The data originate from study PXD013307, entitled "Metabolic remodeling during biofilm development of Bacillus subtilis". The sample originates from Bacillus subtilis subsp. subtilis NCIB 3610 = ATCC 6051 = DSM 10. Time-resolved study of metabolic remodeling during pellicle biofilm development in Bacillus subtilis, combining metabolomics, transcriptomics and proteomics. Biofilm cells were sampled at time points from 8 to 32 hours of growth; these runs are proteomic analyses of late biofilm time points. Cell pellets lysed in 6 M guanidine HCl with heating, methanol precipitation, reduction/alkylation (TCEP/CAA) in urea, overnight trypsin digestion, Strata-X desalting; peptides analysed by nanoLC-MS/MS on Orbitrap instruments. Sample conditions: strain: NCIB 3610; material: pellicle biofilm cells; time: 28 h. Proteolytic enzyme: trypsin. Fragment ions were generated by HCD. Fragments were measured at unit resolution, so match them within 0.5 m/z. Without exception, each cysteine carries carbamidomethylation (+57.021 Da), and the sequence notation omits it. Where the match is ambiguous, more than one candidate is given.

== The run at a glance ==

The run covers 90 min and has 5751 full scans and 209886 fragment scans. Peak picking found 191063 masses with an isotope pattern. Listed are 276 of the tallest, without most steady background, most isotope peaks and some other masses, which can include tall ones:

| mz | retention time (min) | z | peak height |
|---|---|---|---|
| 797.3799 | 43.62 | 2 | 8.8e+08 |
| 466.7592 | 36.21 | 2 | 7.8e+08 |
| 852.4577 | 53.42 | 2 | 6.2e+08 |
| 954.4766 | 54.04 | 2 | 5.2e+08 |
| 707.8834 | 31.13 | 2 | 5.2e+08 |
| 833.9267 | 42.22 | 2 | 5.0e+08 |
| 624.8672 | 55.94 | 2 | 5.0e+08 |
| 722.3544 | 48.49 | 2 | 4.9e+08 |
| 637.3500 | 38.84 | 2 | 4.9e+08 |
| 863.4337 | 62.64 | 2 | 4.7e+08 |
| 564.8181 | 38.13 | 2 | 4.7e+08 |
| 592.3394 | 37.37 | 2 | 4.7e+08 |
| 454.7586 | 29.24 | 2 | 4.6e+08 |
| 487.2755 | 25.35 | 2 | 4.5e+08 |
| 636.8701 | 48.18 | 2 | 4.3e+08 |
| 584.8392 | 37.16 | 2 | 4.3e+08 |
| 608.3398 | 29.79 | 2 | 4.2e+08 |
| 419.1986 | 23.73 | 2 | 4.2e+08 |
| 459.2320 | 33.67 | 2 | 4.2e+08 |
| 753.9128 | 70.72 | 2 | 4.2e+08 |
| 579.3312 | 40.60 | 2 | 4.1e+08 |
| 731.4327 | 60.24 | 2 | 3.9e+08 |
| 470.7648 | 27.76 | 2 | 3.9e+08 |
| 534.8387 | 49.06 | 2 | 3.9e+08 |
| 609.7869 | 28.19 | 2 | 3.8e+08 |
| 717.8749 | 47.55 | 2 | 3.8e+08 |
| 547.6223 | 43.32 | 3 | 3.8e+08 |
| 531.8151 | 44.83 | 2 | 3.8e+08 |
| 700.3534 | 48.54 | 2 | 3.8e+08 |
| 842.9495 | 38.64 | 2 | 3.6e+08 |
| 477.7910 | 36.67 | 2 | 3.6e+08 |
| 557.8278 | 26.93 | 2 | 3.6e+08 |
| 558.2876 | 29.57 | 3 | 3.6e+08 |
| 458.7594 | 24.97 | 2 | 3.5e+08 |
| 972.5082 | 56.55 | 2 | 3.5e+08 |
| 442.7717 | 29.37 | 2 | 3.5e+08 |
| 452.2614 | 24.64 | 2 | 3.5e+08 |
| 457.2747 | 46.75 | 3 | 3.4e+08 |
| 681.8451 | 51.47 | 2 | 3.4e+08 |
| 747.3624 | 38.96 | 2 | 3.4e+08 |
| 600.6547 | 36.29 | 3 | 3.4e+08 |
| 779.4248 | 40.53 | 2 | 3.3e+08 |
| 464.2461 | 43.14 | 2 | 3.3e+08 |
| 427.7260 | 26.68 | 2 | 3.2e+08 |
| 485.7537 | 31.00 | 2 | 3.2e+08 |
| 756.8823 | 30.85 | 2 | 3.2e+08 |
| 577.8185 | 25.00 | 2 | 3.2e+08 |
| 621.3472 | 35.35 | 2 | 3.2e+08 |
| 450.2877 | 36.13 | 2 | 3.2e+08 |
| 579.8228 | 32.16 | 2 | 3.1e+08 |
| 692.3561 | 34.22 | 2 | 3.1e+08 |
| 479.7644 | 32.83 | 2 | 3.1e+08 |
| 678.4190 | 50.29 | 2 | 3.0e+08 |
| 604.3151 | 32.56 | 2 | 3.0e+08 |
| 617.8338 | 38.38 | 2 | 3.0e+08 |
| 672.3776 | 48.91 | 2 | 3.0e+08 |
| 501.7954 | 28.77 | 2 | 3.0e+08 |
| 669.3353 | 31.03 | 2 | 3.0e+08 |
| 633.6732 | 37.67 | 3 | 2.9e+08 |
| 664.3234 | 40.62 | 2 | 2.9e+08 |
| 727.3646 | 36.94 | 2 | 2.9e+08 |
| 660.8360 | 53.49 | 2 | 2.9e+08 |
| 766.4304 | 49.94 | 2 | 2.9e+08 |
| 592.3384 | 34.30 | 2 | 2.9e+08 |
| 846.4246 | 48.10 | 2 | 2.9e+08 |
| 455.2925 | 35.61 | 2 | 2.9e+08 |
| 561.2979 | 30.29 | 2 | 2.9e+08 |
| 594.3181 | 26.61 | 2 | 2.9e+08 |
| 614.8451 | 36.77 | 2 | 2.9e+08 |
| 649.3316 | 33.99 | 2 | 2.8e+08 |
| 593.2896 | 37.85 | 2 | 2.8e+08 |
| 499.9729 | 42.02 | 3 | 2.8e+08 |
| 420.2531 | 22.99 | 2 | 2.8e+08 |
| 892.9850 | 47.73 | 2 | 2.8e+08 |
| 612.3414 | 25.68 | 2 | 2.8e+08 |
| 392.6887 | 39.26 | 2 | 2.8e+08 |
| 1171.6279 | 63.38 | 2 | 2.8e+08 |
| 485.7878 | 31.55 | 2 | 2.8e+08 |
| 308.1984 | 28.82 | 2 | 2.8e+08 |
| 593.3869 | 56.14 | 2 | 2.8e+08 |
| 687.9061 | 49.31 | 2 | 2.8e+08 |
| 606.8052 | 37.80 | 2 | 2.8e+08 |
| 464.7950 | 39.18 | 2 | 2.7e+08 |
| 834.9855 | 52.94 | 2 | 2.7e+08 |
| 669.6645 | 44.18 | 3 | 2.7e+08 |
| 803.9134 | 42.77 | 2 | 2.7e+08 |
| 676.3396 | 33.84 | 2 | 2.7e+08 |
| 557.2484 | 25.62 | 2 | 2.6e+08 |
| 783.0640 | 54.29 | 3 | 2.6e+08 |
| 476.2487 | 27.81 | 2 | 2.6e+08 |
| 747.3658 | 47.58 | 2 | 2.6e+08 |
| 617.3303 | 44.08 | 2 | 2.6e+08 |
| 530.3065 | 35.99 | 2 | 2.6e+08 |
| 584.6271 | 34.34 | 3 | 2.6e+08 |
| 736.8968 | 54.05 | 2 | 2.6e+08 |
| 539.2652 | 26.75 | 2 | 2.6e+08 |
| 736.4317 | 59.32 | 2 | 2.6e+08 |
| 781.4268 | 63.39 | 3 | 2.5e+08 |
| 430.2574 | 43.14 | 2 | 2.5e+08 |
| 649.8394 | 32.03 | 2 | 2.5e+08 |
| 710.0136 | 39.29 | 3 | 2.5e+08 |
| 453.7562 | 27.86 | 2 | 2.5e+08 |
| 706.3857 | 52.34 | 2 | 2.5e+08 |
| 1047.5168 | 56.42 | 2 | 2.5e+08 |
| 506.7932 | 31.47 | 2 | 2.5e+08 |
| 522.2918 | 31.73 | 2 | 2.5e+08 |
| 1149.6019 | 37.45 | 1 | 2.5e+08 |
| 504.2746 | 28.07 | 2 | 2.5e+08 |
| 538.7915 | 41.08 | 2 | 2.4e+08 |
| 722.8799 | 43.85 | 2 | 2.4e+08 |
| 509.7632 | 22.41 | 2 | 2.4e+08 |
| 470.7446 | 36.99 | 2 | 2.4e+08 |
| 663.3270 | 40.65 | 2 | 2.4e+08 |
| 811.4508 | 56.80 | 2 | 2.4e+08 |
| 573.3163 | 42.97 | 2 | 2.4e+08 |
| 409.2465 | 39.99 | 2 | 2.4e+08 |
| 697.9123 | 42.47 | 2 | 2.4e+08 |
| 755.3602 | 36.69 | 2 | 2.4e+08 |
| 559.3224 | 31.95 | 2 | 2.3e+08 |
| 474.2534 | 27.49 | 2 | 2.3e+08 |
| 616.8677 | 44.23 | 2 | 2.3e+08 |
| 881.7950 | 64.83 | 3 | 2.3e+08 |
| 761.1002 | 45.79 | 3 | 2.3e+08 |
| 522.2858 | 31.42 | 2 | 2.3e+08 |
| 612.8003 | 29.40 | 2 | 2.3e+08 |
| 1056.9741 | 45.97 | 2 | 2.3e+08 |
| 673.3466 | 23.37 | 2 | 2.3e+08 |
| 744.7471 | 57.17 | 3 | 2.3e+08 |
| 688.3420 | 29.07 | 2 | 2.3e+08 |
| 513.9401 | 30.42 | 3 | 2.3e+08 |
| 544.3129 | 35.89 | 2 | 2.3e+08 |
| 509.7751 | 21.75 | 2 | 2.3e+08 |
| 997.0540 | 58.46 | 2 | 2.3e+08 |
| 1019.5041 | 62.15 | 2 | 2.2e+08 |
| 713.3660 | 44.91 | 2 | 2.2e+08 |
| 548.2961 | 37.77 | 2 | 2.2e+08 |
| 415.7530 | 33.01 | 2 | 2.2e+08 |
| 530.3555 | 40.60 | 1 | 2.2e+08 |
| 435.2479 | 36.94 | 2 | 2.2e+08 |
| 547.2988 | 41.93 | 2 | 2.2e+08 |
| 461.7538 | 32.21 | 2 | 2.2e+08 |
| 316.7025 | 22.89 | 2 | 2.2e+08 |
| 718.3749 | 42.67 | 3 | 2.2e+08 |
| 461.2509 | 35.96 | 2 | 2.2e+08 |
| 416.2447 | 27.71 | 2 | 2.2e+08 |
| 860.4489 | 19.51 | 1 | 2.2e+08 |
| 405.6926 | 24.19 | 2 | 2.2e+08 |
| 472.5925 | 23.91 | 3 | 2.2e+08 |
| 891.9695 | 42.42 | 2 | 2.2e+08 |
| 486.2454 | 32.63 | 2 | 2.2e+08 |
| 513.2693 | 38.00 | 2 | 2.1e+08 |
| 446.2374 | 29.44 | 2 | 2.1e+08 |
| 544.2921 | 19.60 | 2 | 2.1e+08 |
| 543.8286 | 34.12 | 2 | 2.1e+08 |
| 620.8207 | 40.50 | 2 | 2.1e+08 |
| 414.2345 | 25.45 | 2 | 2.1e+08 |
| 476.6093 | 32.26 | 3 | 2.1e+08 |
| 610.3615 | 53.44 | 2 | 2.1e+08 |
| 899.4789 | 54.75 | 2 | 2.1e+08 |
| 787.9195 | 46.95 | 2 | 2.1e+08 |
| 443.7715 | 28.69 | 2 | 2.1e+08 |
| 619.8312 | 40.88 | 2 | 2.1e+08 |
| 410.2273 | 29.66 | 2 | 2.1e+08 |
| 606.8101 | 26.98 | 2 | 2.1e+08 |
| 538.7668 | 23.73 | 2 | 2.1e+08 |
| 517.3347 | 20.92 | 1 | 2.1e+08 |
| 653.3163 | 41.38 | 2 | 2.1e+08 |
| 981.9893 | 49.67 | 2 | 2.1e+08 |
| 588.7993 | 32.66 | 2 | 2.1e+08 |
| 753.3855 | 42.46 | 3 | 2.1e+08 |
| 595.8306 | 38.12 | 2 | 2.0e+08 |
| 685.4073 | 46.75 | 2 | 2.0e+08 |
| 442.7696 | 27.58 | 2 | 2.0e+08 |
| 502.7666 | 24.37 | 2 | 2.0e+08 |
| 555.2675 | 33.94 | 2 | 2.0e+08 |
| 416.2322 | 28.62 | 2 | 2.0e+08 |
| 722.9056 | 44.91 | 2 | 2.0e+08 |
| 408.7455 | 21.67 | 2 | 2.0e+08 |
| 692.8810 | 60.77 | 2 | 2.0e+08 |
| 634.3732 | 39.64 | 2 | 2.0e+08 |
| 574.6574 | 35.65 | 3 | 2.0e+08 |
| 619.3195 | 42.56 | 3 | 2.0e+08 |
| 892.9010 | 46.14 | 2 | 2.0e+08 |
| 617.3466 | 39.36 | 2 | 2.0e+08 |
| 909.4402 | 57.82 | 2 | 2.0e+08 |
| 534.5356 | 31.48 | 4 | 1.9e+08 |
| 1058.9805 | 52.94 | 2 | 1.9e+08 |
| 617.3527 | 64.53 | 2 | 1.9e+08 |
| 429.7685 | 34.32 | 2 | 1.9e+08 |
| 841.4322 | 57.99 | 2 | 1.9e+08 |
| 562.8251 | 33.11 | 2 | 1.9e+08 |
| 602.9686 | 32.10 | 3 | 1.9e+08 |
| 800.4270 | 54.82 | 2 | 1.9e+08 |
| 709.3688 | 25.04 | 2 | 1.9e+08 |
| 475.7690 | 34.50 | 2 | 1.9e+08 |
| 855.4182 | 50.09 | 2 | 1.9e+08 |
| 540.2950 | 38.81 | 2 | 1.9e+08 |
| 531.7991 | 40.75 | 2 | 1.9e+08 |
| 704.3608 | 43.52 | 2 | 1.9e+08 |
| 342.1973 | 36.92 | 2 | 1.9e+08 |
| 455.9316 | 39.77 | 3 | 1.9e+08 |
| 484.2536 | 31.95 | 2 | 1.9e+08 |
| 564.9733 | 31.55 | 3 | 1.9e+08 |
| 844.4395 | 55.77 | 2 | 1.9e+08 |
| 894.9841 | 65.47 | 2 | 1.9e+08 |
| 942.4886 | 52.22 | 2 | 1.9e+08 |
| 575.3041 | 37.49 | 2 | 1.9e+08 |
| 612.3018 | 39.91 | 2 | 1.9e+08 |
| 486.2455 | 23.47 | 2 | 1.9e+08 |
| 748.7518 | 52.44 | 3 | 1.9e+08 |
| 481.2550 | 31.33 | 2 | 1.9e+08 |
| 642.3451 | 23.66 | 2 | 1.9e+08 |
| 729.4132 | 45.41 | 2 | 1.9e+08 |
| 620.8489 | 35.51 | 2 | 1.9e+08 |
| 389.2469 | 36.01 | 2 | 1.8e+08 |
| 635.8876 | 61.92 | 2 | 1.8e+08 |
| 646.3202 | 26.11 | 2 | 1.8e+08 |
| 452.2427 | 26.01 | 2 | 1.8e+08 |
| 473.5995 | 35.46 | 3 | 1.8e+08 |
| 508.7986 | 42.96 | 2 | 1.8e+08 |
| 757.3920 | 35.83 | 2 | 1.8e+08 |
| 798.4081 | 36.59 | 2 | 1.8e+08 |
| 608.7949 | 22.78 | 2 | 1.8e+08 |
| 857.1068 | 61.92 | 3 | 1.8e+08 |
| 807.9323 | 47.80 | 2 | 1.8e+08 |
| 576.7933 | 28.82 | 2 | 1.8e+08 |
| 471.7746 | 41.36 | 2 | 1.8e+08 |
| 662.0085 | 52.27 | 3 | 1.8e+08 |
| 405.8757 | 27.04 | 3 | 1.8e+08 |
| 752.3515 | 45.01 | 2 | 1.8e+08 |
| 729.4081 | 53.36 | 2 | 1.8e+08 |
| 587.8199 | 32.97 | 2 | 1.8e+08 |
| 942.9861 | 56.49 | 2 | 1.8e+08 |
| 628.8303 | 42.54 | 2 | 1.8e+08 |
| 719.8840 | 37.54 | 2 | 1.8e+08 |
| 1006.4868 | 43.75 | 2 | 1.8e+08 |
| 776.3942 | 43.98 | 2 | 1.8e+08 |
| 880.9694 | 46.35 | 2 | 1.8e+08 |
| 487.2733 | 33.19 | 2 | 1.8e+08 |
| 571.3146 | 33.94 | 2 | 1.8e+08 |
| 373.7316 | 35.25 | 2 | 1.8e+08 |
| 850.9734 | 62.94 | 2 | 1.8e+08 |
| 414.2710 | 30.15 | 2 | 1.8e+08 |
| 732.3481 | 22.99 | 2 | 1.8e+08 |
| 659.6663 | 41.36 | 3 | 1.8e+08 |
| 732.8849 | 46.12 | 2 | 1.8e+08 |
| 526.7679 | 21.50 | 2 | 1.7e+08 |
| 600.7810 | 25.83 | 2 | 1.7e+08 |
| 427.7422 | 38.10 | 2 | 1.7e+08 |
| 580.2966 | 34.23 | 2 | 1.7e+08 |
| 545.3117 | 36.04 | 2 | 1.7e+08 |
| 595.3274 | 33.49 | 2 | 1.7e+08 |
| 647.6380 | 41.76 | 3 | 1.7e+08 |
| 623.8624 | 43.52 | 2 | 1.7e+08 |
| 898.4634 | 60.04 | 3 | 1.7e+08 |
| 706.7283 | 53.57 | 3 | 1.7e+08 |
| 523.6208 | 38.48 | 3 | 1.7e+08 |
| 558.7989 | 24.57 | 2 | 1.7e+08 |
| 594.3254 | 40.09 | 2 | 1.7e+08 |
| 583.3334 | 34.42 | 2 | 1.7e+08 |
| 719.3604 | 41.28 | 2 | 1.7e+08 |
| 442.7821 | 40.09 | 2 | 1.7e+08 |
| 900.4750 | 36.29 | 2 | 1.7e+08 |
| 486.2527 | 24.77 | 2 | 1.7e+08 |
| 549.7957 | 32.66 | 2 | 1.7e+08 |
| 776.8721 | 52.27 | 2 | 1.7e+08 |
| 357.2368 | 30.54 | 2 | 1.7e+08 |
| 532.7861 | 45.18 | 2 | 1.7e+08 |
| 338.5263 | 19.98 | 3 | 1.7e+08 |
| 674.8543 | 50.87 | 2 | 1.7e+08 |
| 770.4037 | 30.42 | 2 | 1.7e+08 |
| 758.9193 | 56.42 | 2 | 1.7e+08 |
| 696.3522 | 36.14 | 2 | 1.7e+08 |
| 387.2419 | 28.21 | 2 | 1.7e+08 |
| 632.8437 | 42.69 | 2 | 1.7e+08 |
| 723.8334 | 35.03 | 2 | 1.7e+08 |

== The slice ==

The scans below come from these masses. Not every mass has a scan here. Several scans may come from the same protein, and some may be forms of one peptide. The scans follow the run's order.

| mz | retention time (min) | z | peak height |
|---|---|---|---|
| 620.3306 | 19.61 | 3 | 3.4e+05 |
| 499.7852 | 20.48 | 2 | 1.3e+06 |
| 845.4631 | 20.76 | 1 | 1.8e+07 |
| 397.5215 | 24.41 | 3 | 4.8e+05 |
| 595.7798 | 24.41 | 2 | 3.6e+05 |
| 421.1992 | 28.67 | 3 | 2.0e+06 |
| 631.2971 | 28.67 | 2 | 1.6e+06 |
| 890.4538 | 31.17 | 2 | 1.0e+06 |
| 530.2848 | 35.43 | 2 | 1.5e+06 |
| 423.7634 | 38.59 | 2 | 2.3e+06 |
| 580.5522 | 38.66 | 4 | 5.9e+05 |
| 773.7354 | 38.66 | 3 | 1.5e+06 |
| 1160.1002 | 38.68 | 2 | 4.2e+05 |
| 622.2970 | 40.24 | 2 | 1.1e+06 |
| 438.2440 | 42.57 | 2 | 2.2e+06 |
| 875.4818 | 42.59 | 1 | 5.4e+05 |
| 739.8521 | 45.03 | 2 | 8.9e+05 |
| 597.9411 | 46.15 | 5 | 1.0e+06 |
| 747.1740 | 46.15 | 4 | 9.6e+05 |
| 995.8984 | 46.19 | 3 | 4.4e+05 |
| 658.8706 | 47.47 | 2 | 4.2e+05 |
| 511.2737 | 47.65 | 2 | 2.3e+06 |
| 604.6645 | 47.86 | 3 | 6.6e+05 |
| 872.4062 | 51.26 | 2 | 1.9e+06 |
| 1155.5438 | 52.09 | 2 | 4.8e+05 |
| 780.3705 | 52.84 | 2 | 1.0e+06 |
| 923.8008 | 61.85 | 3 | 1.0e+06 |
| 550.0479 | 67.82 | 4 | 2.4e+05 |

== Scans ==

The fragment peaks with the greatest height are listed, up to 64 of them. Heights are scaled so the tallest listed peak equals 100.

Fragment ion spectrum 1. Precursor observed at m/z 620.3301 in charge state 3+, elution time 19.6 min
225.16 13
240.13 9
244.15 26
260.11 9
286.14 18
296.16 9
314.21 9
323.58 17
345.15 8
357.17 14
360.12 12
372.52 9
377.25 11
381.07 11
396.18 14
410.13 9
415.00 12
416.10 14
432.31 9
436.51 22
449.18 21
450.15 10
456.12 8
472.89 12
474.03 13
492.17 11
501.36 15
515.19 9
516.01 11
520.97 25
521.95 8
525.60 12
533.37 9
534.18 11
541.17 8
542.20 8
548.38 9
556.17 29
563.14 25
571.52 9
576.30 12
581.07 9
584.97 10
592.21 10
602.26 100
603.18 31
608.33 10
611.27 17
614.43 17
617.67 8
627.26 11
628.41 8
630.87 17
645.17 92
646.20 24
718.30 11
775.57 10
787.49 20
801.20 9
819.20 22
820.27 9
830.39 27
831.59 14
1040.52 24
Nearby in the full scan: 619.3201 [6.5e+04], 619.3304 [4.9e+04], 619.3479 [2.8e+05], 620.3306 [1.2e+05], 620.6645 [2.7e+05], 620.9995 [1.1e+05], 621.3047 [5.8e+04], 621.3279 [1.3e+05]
Explained peaks:
286.14	b3
357.17	b4
410.13	b8^2
449.18	y4
515.19	b10^2
520.97	y10^2
548.38	y5
563.14	b6-H2O or y16^3
581.07	b6
614.43	p-H2O^3
627.26	y6-H2O
645.17	y6
646.20	y6 iso1
718.30	b7
787.49	y15^2
819.20	b8
820.27	b8 iso1
830.39	y8
1040.52	y10
Likeliest peptide: GDIASHHTPIGKPVSNTK - 0.99
Protein: Polyketide synthase PksN (pksN, O31782)

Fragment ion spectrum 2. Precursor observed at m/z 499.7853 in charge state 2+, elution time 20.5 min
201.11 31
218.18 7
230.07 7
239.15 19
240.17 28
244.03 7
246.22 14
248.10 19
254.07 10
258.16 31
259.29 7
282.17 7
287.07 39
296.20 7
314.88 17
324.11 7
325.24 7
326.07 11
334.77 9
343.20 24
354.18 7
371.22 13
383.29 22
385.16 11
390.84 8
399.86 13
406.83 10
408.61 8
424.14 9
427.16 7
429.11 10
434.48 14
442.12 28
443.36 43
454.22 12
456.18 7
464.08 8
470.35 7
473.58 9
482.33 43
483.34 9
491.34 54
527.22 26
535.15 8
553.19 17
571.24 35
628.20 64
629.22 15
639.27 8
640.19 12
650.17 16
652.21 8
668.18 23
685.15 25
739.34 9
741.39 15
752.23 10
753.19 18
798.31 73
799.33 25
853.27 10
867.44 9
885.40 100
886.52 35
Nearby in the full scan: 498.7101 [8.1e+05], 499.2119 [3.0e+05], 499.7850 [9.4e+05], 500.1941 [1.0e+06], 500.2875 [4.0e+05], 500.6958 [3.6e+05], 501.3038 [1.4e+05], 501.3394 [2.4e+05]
Explained peaks:
201.11	b2
230.07	a3
240.17	b3-H2O
246.22	y2
258.16	b3
314.88	y6^2
343.20	a4
354.18	b4-NH3
371.22	b4
383.29	y3
390.84	y8-H2O^2
399.86	y8^2
443.36	y9^2
454.22	b5-H2O
470.35	y4
527.22	y5
628.20	y6
629.22	y6 iso1
741.39	y7
753.19	b8
798.31	y8
799.33	y8 iso1
867.44	y9-H2O
885.40	y9
886.52	y9 iso1
Likeliest peptide: ISGLTGSHVK - 0.99
Protein: Polyketide synthase PksN (pksN, O31782)

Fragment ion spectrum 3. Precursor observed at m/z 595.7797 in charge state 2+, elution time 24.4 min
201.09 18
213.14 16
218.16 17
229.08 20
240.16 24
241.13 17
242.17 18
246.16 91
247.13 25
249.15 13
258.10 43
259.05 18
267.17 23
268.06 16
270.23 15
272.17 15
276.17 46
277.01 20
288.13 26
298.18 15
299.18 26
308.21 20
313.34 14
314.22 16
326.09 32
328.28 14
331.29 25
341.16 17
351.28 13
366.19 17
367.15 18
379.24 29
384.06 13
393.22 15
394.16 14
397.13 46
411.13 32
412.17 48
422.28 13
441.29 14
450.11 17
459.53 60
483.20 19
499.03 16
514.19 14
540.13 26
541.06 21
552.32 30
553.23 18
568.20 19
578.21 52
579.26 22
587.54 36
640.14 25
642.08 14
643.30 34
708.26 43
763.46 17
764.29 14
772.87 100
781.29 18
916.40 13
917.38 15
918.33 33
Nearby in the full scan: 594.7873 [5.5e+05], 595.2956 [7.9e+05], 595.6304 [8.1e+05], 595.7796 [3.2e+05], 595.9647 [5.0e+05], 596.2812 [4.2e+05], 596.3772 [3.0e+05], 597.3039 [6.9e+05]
Explained peaks:
246.16	a2
276.17	y2
326.09	y5^2
393.22	b3-H2O
411.13	b3
459.53	y7^2
540.13	b4
552.32	y4
917.38	y7
Likeliest peptide: CIHEVFEEK - 0.95
Protein: Polyketide synthase PksN (pksN, O31782)

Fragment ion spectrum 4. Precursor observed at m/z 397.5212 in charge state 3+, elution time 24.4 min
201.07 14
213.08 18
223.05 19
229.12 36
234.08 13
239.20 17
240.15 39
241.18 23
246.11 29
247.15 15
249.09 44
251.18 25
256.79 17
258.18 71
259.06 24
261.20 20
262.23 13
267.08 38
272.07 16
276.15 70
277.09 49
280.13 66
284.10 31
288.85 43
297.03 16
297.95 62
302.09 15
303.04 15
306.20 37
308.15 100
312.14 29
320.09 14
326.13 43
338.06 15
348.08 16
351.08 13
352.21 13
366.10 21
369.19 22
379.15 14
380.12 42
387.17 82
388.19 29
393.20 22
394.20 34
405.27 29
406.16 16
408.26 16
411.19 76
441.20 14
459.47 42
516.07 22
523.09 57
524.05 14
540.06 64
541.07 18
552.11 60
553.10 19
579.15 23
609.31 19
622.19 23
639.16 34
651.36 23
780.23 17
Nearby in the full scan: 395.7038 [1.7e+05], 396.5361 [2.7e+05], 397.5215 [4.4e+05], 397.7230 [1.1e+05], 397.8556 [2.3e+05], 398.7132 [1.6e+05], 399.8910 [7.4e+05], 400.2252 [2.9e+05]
Same neutral mass as scan 3, at another charge and at about the same time. The peaks in common include scan 3's b3, b4, y2, y4, y5^2 and y7^2.
Explained peaks:
246.11	a2
276.15	y2
320.09	b5^2
326.13	y5^2
405.27	y3
411.19	b3
459.47	y7^2
516.07	y8^2
523.09	b8^2
540.06	b4
541.07	b4 iso1
552.11	y4
553.10	y4 iso1
639.16	b5
651.36	y5
780.23	y6
Likeliest peptide: CIHEVFEEK - 0.99
Protein: Polyketide synthase PksN (pksN, O31782)

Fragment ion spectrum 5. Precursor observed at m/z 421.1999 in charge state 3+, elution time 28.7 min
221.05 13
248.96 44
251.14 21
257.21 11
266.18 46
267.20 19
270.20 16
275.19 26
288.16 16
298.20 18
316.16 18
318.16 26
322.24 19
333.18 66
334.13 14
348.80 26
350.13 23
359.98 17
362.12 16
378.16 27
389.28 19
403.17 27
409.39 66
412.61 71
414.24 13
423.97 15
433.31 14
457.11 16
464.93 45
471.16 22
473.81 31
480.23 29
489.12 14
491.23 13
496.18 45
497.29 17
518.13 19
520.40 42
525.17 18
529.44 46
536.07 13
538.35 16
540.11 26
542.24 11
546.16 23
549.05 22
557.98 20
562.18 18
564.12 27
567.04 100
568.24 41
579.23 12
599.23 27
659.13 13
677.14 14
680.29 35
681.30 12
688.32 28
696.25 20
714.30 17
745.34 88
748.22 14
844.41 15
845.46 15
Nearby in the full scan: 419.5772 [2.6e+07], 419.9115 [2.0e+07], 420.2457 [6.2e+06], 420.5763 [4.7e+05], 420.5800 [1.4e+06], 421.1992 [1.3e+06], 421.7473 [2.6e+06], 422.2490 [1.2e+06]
Explained peaks:
333.18	y2
409.39	y6^2
464.93	b8^2 or y7-H2O^2
473.81	y7^2
496.18	y3
497.29	y3 iso1
538.35	y8^2
567.04	y4 or y9^2
680.29	y5
681.30	y5 iso1
Likeliest peptide: EGEEHLAYWK - 0.99
Protein: Polyketide synthase PksN (pksN, O31782)

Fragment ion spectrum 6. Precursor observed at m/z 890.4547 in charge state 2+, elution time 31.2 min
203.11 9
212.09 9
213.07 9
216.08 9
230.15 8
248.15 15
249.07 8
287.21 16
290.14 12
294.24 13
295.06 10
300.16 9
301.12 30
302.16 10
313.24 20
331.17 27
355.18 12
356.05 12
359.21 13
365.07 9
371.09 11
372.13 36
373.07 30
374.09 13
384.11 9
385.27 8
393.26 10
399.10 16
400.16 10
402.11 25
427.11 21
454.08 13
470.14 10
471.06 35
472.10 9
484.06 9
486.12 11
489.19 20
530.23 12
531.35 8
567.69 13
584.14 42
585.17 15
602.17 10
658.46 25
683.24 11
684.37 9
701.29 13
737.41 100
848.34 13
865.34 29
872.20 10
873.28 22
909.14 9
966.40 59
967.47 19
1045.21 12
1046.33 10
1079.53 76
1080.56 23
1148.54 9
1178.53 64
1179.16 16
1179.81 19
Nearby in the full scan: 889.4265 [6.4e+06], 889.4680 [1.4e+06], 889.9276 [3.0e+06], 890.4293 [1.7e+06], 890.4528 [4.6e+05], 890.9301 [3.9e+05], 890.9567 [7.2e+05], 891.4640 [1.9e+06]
Explained peaks:
203.11	b2
290.14	y2
331.17	b3
384.11	b4-H2O
402.11	b4
427.11	y3
471.06	b5-H2O
489.19	b5
584.14	b6-H2O
602.17	b6
683.24	b7-H2O
701.29	b7
737.41	y6
848.34	y7-NH3
865.34	y7
966.40	y8
967.47	y8 iso1
1079.53	y9
1080.56	y9 iso1
1178.53	y10
Likeliest peptide: DSQASIVLTQPNVHDR - 0.99
Protein: Polyketide synthase PksN (pksN, O31782)

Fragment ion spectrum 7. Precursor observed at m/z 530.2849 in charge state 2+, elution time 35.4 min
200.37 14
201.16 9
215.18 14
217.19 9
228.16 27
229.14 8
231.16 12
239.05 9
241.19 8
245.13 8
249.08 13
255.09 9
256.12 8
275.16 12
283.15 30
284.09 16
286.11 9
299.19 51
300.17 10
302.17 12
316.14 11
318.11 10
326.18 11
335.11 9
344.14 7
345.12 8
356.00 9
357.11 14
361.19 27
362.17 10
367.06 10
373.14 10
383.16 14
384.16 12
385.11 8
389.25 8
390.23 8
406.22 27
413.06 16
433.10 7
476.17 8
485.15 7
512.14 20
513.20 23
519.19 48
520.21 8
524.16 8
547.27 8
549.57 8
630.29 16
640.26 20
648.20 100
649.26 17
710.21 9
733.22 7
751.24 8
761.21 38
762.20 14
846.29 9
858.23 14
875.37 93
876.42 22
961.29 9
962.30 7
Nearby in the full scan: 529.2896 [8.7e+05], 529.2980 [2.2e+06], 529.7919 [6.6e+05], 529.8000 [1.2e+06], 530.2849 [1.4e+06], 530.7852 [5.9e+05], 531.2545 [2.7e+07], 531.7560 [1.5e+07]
Explained peaks:
299.19	b3
318.11	y2-NH3
335.11	y2
406.22	y3
519.19	y4
520.21	y4 iso1
524.16	b5-NH3
648.20	y5
649.26	y5 iso1
761.21	y6
762.20	y6 iso1
875.37	y7
876.42	y7 iso1
Likeliest peptide: AINIELACR - 0.99
Protein: Polyketide synthase PksN (pksN, O31782)

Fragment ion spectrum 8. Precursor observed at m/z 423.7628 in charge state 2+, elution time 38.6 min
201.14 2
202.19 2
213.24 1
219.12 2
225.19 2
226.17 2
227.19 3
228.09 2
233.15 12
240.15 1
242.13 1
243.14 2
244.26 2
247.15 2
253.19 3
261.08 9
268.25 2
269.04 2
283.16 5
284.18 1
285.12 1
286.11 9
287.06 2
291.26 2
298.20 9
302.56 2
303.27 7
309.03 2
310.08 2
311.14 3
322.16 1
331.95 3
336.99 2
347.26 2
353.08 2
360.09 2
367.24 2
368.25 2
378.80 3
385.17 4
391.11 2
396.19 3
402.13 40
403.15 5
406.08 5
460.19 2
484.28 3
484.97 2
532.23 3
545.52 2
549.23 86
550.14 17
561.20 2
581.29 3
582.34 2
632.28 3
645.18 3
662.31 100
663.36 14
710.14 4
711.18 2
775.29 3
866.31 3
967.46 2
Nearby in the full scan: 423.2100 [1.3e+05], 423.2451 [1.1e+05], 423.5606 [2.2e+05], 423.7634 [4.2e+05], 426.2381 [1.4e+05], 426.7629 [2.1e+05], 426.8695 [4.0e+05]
Explained peaks:
286.11	y2-NH3
298.20	b3
385.17	y3-NH3
402.13	y3
403.15	y3 iso1
532.23	y4-NH3
549.23	y4
550.14	y4 iso1
662.31	y5
663.36	y5 iso1
Likeliest peptide: ALLFVQR - 0.98
Protein: Polyketide synthase PksN (pksN, O31782)

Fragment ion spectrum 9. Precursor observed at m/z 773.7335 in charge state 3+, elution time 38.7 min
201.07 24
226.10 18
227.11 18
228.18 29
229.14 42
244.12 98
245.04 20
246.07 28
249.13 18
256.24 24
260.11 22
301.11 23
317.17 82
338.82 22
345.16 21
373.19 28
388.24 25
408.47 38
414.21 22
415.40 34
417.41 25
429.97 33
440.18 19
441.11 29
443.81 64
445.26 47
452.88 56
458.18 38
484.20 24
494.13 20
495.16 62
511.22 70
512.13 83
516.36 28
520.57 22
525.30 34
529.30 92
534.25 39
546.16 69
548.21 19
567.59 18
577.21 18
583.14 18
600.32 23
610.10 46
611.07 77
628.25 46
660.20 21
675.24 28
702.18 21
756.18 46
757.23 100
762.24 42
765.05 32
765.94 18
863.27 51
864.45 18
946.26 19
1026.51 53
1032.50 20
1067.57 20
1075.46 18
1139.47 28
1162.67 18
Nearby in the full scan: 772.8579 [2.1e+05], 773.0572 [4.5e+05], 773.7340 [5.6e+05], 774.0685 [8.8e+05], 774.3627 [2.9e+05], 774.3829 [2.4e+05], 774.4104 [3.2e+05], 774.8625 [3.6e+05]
Explained peaks:
201.07	a2
226.10	y2-H2O
229.14	b2
244.12	y2
373.19	y3
417.41	b7^2
429.97	y4
452.88	b8^2
534.25	b9^2
583.14	b5
600.32	y6-H2O
675.24	y7
762.24	y8
863.27	y9
864.45	y9 iso1
1026.51	y10
1067.57	b9
1139.47	y11
Likeliest peptide: EVKPEHLAYIIYTSGSTGEPK - 0.99
Protein: Polyketide synthase PksN (pksN, O31782)

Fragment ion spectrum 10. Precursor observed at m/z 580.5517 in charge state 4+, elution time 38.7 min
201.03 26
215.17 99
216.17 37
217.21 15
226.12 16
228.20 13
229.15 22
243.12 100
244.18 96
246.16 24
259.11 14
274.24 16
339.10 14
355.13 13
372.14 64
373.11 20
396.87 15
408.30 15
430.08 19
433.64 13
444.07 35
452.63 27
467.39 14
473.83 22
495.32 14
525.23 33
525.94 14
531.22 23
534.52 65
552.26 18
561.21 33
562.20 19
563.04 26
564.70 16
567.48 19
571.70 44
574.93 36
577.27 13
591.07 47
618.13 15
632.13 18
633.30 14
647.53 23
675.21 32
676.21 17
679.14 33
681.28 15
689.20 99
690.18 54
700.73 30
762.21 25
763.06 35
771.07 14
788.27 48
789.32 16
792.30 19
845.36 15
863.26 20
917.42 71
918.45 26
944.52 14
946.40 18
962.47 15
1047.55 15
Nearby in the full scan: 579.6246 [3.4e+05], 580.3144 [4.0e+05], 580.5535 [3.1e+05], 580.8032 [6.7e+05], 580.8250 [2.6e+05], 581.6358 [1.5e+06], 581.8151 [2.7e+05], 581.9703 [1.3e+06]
Same neutral mass as scan 9, at another charge and at about the same time. Recurring here: scan 9's b2, b8^2, b9^2, y4, y7, y8 and y9.
Explained peaks:
201.03	a2
226.12	y2-H2O
229.15	b2
339.10	b3-H2O
355.13	y3-H2O
430.08	y4
452.63	b8^2
531.22	y5
534.52	b9^2
591.07	b10^2
618.13	y6
647.53	b11^2
675.21	y7
676.21	y7 iso1
762.21	y8
845.36	y9-H2O
863.26	y9
Likeliest peptide: EVKPEHLAYIIYTSGSTGEPK - 0.99
Protein: Polyketide synthase PksN (pksN, O31782)

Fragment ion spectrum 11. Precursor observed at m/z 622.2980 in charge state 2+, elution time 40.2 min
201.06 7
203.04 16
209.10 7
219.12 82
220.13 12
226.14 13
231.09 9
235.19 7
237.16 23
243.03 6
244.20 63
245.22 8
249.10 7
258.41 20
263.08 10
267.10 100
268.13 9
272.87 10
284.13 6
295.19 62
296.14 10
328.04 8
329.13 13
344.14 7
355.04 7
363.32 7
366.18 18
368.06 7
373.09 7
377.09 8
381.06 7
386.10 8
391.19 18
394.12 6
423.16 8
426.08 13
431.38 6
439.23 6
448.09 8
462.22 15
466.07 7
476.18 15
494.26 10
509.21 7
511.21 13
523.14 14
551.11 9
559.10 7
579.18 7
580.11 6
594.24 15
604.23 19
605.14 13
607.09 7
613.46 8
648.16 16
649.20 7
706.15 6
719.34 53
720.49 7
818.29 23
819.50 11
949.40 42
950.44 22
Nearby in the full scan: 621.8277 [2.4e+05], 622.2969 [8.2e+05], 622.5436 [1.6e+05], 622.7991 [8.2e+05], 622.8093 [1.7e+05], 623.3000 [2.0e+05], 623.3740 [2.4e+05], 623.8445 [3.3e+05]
Explained peaks:
226.14	y2-H2O
244.20	y2
267.10	a2
295.19	b2
373.09	y3-H2O
391.19	y3
426.08	b3
462.22	y4
648.16	y6
649.20	y6 iso1
719.34	y7
720.49	y7 iso1
818.29	y8
949.40	y9
950.44	y9 iso1
Likeliest peptide: YMMVAGEAFPK - 0.99
Protein: Polyketide synthase PksN (pksN, O31782)

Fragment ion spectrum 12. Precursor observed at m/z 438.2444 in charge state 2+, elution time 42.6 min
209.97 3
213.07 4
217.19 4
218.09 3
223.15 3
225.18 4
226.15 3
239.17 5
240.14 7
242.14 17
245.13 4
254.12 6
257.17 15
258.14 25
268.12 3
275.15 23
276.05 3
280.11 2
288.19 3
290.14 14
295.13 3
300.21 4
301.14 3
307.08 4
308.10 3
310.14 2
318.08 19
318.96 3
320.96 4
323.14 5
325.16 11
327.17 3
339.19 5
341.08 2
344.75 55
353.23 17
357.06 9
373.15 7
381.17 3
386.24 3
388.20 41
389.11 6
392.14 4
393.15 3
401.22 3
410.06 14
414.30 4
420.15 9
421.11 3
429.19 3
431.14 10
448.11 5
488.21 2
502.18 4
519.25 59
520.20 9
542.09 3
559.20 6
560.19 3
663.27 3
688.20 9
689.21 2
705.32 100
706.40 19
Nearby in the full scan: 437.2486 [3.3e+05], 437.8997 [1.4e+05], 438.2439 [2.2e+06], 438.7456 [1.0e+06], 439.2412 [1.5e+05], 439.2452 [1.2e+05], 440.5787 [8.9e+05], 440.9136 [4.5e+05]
Explained peaks:
257.17	y2-H2O
258.14	y2-NH3
275.15	y2
339.19	b3-H2O
353.23	y5^2
357.06	b3
388.20	y3
389.11	y3 iso1
488.21	b4
502.18	y4-NH3
519.25	y4
520.20	y4 iso1
705.32	y5
706.40	y5 iso1
Likeliest peptide: GLWMLQK - 0.99
Protein: Polyketide synthase PksN (pksN, O31782)

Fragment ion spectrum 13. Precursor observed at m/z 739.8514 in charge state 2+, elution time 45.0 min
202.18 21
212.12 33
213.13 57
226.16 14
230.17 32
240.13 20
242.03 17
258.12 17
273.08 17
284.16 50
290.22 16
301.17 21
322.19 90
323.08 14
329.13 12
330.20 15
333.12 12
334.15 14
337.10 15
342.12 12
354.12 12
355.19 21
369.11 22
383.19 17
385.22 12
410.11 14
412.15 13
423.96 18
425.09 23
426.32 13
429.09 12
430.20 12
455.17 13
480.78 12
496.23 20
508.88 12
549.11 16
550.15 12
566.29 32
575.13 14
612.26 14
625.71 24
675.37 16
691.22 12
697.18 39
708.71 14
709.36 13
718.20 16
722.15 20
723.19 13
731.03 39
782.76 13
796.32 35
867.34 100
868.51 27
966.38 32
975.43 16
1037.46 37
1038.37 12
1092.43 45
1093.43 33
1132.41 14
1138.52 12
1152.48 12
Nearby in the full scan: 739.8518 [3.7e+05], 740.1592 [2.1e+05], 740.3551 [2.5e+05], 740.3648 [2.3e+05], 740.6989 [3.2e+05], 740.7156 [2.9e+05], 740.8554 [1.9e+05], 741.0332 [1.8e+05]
Explained peaks:
212.12	b2-H2O
213.13	b2-NH3
230.17	b2
273.08	y2-NH3
290.22	y2
425.09	b4-NH3
496.23	b5-NH3
566.29	y4
612.26	b6
697.18	y5
731.03	p-H2O^2
796.32	y6
867.34	y7
868.51	y7 iso1
966.38	y8
1037.46	y9
1038.37	y9 iso1
1152.48	y10
Likeliest peptide: QTPDAVAVMFEDR - 0.99
Protein: Polyketide synthase PksN (pksN, O31782)

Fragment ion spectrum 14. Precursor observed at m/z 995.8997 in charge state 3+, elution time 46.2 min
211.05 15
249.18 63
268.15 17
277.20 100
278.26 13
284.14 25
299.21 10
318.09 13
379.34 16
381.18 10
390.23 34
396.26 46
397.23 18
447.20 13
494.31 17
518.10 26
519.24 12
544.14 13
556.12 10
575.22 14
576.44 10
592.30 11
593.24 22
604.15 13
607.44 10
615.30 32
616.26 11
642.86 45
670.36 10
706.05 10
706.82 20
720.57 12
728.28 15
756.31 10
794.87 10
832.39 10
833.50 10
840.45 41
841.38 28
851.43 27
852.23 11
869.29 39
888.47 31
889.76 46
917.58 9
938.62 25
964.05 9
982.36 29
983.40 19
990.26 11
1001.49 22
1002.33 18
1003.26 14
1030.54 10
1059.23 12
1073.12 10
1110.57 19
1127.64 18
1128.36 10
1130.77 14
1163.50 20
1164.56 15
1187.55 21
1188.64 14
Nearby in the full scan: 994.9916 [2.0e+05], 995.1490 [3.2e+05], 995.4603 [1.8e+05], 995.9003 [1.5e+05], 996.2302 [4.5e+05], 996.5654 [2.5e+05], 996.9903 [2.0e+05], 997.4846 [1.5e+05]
Explained peaks:
249.18	a2
277.20	b2
390.23	b3
544.14	y6
604.15	b5 or b10^2
615.30	y7
616.26	y7 iso1
642.86	y13^2
706.82	y14^2
728.28	y8
840.45	y17^2
851.43	b7-H2O or b15^2
869.29	b7
888.47	y9
889.76	y18^2
938.62	y19^2
1001.49	y10
1002.33	y10 iso1
1059.23	y21^2
1110.57	b9
1127.64	y22^2
1187.55	y12
1188.64	y12 iso1
Likeliest peptide: IYIVDQHLKPVPIGKPGELCIAGAGLAR - 0.99
Protein: Polyketide synthase PksN (pksN, O31782)

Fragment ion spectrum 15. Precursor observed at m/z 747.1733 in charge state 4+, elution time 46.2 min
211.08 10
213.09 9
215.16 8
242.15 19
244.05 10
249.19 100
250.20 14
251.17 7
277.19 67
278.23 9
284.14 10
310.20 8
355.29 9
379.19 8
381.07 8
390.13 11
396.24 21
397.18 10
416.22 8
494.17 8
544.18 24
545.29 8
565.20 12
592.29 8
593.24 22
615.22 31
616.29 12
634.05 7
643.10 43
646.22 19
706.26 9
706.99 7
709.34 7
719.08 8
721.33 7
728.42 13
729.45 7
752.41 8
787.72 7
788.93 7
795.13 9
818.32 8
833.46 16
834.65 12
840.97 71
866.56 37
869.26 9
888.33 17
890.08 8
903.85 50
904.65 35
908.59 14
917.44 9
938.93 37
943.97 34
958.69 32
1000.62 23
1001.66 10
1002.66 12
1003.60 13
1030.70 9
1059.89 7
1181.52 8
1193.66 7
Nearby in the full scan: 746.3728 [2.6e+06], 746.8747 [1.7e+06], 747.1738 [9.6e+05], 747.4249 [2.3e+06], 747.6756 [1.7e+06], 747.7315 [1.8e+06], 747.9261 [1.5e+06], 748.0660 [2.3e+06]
Same neutral mass as scan 14, at another charge and at about the same time. The peaks in common include scan 14's b7, y6, y7, y8, y9, y14^2, y18^2 and y19^2.
Explained peaks:
244.05	y5^2
249.19	a2
277.19	b2
390.13	b3
416.22	y4
544.18	y6
545.29	y6 iso1
615.22	y7
616.29	y7 iso1
706.99	y14^2
728.42	y8
729.45	y8 iso1
869.26	b7
888.33	y9
890.08	y18^2
903.85	y26^3
938.93	y19^2
1002.66	y20^2
Likeliest peptide: IYIVDQHLKPVPIGKPGELCIAGAGLAR - 0.99
Protein: Polyketide synthase PksN (pksN, O31782)

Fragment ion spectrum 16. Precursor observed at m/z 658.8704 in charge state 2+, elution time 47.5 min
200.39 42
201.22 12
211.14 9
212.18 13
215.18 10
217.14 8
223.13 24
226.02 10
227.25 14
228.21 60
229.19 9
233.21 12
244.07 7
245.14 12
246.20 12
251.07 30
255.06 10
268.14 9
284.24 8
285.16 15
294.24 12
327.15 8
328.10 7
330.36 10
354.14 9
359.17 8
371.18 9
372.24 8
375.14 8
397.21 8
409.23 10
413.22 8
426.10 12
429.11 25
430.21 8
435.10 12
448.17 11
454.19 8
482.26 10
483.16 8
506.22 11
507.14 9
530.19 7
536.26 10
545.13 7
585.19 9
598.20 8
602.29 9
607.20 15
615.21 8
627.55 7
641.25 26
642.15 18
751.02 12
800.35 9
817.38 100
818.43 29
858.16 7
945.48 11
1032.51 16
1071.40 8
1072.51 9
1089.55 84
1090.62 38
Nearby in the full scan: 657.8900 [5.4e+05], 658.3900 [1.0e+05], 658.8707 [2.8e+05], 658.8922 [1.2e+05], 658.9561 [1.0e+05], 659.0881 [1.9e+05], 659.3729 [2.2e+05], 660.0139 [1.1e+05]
Explained peaks:
211.14	b2-NH3
228.21	b2
268.14	b3-NH3
285.16	b3
354.14	b4-H2O
409.23	y7^2
435.10	y3
482.26	b5-H2O
506.22	y4
545.13	y10^2
607.20	y5
800.35	y7-NH3
817.38	y7
818.43	y7 iso1
945.48	y8
1032.51	y9
1071.40	y10-H2O
1072.51	y10-NH3
1089.55	y10
1090.62	y10 iso1
Likeliest peptide: NIGSQPLTAFIR - 0.99
Protein: Polyketide synthase PksN (pksN, O31782)

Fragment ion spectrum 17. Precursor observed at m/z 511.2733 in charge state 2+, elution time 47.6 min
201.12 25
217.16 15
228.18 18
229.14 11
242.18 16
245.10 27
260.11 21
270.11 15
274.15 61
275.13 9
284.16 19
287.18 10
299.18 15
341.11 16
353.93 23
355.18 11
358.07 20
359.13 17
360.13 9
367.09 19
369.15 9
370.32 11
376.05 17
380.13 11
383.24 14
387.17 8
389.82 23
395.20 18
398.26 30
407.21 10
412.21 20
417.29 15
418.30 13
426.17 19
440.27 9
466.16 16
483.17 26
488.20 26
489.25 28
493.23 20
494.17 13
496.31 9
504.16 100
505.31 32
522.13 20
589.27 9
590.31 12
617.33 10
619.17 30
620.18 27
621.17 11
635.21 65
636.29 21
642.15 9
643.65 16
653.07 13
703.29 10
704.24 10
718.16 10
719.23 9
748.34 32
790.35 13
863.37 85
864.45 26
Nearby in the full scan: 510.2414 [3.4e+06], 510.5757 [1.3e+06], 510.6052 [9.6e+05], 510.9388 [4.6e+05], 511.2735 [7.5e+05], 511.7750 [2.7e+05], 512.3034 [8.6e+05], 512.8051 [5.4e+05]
Explained peaks:
260.11	y2
274.15	b3
387.17	b4
407.21	y3
504.16	y4
505.31	y4 iso1
635.21	y5
636.29	y5 iso1
748.34	y6
863.37	y7
864.45	y7 iso1
Likeliest peptide: SADIMPFLK - 0.99
Protein: Polyketide synthase PksN (pksN, O31782)

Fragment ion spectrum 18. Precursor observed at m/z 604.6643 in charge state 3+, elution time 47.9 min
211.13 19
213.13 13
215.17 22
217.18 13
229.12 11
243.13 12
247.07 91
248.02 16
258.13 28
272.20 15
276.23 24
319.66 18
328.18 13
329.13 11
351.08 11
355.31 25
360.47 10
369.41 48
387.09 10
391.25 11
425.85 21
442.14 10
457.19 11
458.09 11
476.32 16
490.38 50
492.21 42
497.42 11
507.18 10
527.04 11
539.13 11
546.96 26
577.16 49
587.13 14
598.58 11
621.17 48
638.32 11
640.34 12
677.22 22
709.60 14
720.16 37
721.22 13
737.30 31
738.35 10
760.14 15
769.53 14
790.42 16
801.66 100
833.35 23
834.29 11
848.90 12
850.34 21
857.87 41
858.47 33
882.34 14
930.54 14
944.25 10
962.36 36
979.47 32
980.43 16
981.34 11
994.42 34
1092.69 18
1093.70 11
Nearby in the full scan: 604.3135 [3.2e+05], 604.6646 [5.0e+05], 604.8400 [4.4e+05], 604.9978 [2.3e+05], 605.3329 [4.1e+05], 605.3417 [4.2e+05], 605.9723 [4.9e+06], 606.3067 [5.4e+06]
Explained peaks:
211.13	b2
258.13	y2-H2O
276.23	y2
319.66	b6^2
369.41	b7^2
387.09	y3-H2O
425.85	b8^2
490.38	b9^2
492.21	y4
539.13	b5
546.96	b10^2
598.58	p-H2O^3
621.17	y5
638.32	b6
720.16	y6
721.22	y6 iso1
737.30	b7
738.35	b7 iso1
801.66	y14^2
833.35	y7
834.29	y7 iso1
850.34	b8
857.87	y15^2
962.36	y8
979.47	b9
980.43	b9 iso1
1092.69	b10
1093.70	b10 iso1
Likeliest peptide: PLGDRVVIELVESEEK - 0.90
Protein: Co-chaperonin GroES (groES, P28599)

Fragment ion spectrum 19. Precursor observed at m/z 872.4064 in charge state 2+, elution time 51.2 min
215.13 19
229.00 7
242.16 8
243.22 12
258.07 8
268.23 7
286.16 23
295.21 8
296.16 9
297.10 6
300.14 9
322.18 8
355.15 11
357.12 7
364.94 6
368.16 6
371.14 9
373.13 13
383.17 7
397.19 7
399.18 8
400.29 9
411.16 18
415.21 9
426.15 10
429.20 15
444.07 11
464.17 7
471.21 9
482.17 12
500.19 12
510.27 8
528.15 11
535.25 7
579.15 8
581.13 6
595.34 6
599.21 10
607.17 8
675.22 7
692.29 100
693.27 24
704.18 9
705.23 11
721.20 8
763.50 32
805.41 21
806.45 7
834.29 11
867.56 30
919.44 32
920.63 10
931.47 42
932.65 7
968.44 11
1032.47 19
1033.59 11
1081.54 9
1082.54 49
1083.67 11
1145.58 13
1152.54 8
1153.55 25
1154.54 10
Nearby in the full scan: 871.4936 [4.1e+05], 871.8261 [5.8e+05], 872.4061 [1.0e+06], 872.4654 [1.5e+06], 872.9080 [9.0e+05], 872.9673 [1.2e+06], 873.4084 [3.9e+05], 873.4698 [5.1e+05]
Explained peaks:
322.18	y2
355.15	b4-H2O
373.13	b4
464.17	y3-H2O
482.17	y3
595.34	y4
675.22	y5-NH3
692.29	y5
693.27	y5 iso1
763.50	y13^2
805.41	y6
806.45	y6 iso1
919.44	y7
920.63	y7 iso1
1082.54	y8
1083.67	y8 iso1
1153.55	y9
1154.54	y9 iso1
Likeliest peptide: MSPGMSAYNIPLCFR - 0.99
Protein: Polyketide synthase PksN (pksN, O31782)

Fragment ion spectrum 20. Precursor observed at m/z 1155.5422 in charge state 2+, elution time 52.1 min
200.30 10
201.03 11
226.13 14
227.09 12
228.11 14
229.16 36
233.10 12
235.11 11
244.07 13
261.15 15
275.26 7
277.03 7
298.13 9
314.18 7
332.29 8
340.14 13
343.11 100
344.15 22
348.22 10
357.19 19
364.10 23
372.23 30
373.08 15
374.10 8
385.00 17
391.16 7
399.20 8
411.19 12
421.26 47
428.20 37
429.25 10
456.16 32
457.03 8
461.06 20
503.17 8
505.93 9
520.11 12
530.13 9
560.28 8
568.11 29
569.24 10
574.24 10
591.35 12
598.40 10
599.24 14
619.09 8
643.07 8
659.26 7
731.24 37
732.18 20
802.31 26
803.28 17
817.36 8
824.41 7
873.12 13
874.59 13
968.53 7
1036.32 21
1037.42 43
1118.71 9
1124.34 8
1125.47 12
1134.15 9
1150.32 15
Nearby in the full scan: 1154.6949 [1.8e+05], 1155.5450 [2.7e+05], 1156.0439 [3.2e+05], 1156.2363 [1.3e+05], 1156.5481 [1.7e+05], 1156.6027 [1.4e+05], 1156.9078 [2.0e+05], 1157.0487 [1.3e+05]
Explained peaks:
201.03	a2
229.16	b2
343.11	b3
364.10	y3
421.26	y4
428.20	a4
456.16	b4
457.03	b4 iso1
568.11	y5
569.24	y5 iso1
591.35	a5
659.26	b6-NH3
731.24	y6
732.18	y6 iso1
802.31	y7
803.28	y7 iso1
1036.32	y9
Likeliest peptide: VENIYGPTEASIYAAYFGCGK - 0.99
Protein: Polyketide synthase PksN (pksN, O31782)

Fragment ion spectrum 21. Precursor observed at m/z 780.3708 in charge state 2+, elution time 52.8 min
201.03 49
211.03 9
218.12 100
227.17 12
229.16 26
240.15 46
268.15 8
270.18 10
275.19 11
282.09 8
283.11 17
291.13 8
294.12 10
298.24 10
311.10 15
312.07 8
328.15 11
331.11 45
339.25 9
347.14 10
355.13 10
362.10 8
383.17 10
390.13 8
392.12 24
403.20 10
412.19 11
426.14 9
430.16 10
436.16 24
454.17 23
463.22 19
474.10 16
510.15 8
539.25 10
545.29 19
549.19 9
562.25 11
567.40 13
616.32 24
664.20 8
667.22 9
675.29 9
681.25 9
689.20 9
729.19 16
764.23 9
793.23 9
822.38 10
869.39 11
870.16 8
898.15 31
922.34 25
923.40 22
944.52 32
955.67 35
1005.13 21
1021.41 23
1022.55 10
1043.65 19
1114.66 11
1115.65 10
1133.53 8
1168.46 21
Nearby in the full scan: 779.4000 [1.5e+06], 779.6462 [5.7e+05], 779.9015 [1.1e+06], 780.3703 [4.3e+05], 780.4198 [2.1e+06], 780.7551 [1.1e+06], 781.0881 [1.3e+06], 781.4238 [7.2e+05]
Explained peaks:
201.03	a2
211.03	b2-H2O
229.16	b2
331.11	y3-H2O
392.12	b3
436.16	y4
539.25	b4
549.19	y5
664.20	y6
793.23	y7
922.34	y8
1021.41	y9
1022.55	y9 iso1
1168.46	y10
Likeliest peptide: DLYFVEEDISAMK - 0.98
Protein: Polyketide synthase PksN (pksN, O31782)

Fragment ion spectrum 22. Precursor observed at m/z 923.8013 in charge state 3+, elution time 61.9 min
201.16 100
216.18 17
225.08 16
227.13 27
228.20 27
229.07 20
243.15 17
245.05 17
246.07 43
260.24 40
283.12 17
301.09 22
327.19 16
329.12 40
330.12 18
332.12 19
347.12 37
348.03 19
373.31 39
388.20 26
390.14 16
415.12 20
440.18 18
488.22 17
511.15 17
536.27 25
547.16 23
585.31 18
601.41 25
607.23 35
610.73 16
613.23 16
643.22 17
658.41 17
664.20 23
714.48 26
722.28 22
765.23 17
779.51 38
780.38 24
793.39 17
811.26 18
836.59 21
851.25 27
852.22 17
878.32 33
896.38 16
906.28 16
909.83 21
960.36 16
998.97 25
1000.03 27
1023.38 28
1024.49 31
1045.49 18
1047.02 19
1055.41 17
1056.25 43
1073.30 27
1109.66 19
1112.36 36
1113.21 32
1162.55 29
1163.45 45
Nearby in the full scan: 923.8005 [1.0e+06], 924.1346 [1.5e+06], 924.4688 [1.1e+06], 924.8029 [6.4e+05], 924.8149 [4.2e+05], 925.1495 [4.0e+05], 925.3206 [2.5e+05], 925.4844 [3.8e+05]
Explained peaks:
201.16	b2
243.15	y2-NH3
260.24	y2
332.12	b3
373.31	y3
536.27	y4
547.16	b5
607.23	y5
643.22	b6-NH3
722.28	y6
851.25	y7
852.22	y7 iso1
960.36	b17^2
1023.38	y9
1024.49	b18^2
1055.41	y18^2
1112.36	y19^2
1162.55	y20^2
1163.45	b10
Likeliest peptide: SIMNTLNFLESHYPVTAEDAYLLK - 0.99
Protein: Polyketide synthase PksN (pksN, O31782)

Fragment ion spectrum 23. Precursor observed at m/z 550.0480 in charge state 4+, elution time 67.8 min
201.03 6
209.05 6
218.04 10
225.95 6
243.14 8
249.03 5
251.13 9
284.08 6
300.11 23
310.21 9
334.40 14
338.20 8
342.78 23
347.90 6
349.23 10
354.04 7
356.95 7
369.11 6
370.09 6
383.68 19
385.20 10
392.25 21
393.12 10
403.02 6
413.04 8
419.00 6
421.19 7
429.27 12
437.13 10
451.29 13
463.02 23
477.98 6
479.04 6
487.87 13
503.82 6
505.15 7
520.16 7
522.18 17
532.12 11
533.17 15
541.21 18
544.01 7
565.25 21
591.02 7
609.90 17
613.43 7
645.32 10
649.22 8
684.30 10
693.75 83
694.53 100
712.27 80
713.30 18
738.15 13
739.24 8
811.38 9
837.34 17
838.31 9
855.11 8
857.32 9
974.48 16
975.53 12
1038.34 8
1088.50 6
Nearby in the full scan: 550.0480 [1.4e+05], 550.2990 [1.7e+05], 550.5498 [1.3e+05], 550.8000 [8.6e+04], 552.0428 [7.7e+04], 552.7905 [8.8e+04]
Explained peaks:
218.04	y2
310.21	a3
338.20	b3
349.23	y3
451.29	b4
463.02	y12^3
565.25	b5
609.90	y10^2
645.32	y11^2
684.30	a6 or b18^3
693.75	y12^2
712.27	b6
713.30	b6 iso1
811.38	b7
837.34	y7
838.31	y7 iso1
974.48	y8
975.53	y8 iso1
Likeliest peptide: VTHINFVPAMLHVFLEMAK - 0.99
Protein: Polyketide synthase PksN (pksN, O31782)

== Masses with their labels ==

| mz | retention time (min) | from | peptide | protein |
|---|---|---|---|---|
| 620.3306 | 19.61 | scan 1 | GDIASHHTPIGKPVSNTK | pksN |
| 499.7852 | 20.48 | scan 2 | ISGLTGSHVK | pksN |
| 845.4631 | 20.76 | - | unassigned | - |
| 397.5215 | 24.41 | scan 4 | CIHEVFEEK | pksN |
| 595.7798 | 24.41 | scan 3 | CIHEVFEEK | pksN |
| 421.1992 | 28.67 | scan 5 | EGEEHLAYWK | pksN |
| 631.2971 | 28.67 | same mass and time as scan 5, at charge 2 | EGEEHLAYWK | pksN |
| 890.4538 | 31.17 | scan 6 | DSQASIVLTQPNVHDR | pksN |
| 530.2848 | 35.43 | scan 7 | AINIELACR | pksN |
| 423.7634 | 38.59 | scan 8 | ALLFVQR | pksN |
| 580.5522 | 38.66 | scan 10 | EVKPEHLAYIIYTSGSTGEPK | pksN |
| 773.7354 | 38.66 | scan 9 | EVKPEHLAYIIYTSGSTGEPK | pksN |
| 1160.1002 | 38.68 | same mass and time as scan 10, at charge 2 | EVKPEHLAYIIYTSGSTGEPK | pksN |
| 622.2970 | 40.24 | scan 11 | YMMVAGEAFPK | pksN |
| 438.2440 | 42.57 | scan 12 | GLWMLQK | pksN |
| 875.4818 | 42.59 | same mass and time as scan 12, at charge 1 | GLWMLQK | pksN |
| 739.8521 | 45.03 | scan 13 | QTPDAVAVMFEDR | pksN |
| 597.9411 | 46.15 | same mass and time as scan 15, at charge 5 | IYIVDQHLKPVPIGKPGELCIAGAGLAR | pksN |
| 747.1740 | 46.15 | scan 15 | IYIVDQHLKPVPIGKPGELCIAGAGLAR | pksN |
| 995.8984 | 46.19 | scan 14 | IYIVDQHLKPVPIGKPGELCIAGAGLAR | pksN |
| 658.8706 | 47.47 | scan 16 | NIGSQPLTAFIR | pksN |
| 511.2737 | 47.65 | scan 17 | SADIMPFLK | pksN |
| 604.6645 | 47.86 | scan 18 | PLGDRVVIELVESEEK | groES |
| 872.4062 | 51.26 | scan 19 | MSPGMSAYNIPLCFR | pksN |
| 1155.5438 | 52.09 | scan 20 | VENIYGPTEASIYAAYFGCGK | pksN |
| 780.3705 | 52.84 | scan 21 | DLYFVEEDISAMK | pksN |
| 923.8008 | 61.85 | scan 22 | SIMNTLNFLESHYPVTAEDAYLLK | pksN |
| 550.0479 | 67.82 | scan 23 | VTHINFVPAMLHVFLEMAK | pksN |

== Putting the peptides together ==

- Scans 1, 2, 3, 4, 5, 6, 7, 8, 9, 10, 11, 12, 13, 14, 15, 16, 17, 19, 20, 21, 22 and 23: 19 peptides of Polyketide synthase PksN (pksN, O31782). These scans cover residues 15-36, 49-55, 80-101, 187-196, 300-311, 467-475, 478-490, 561-595, 609-629, 637-660, 705-723, 736-746 and 761-827 of its 5488 residues.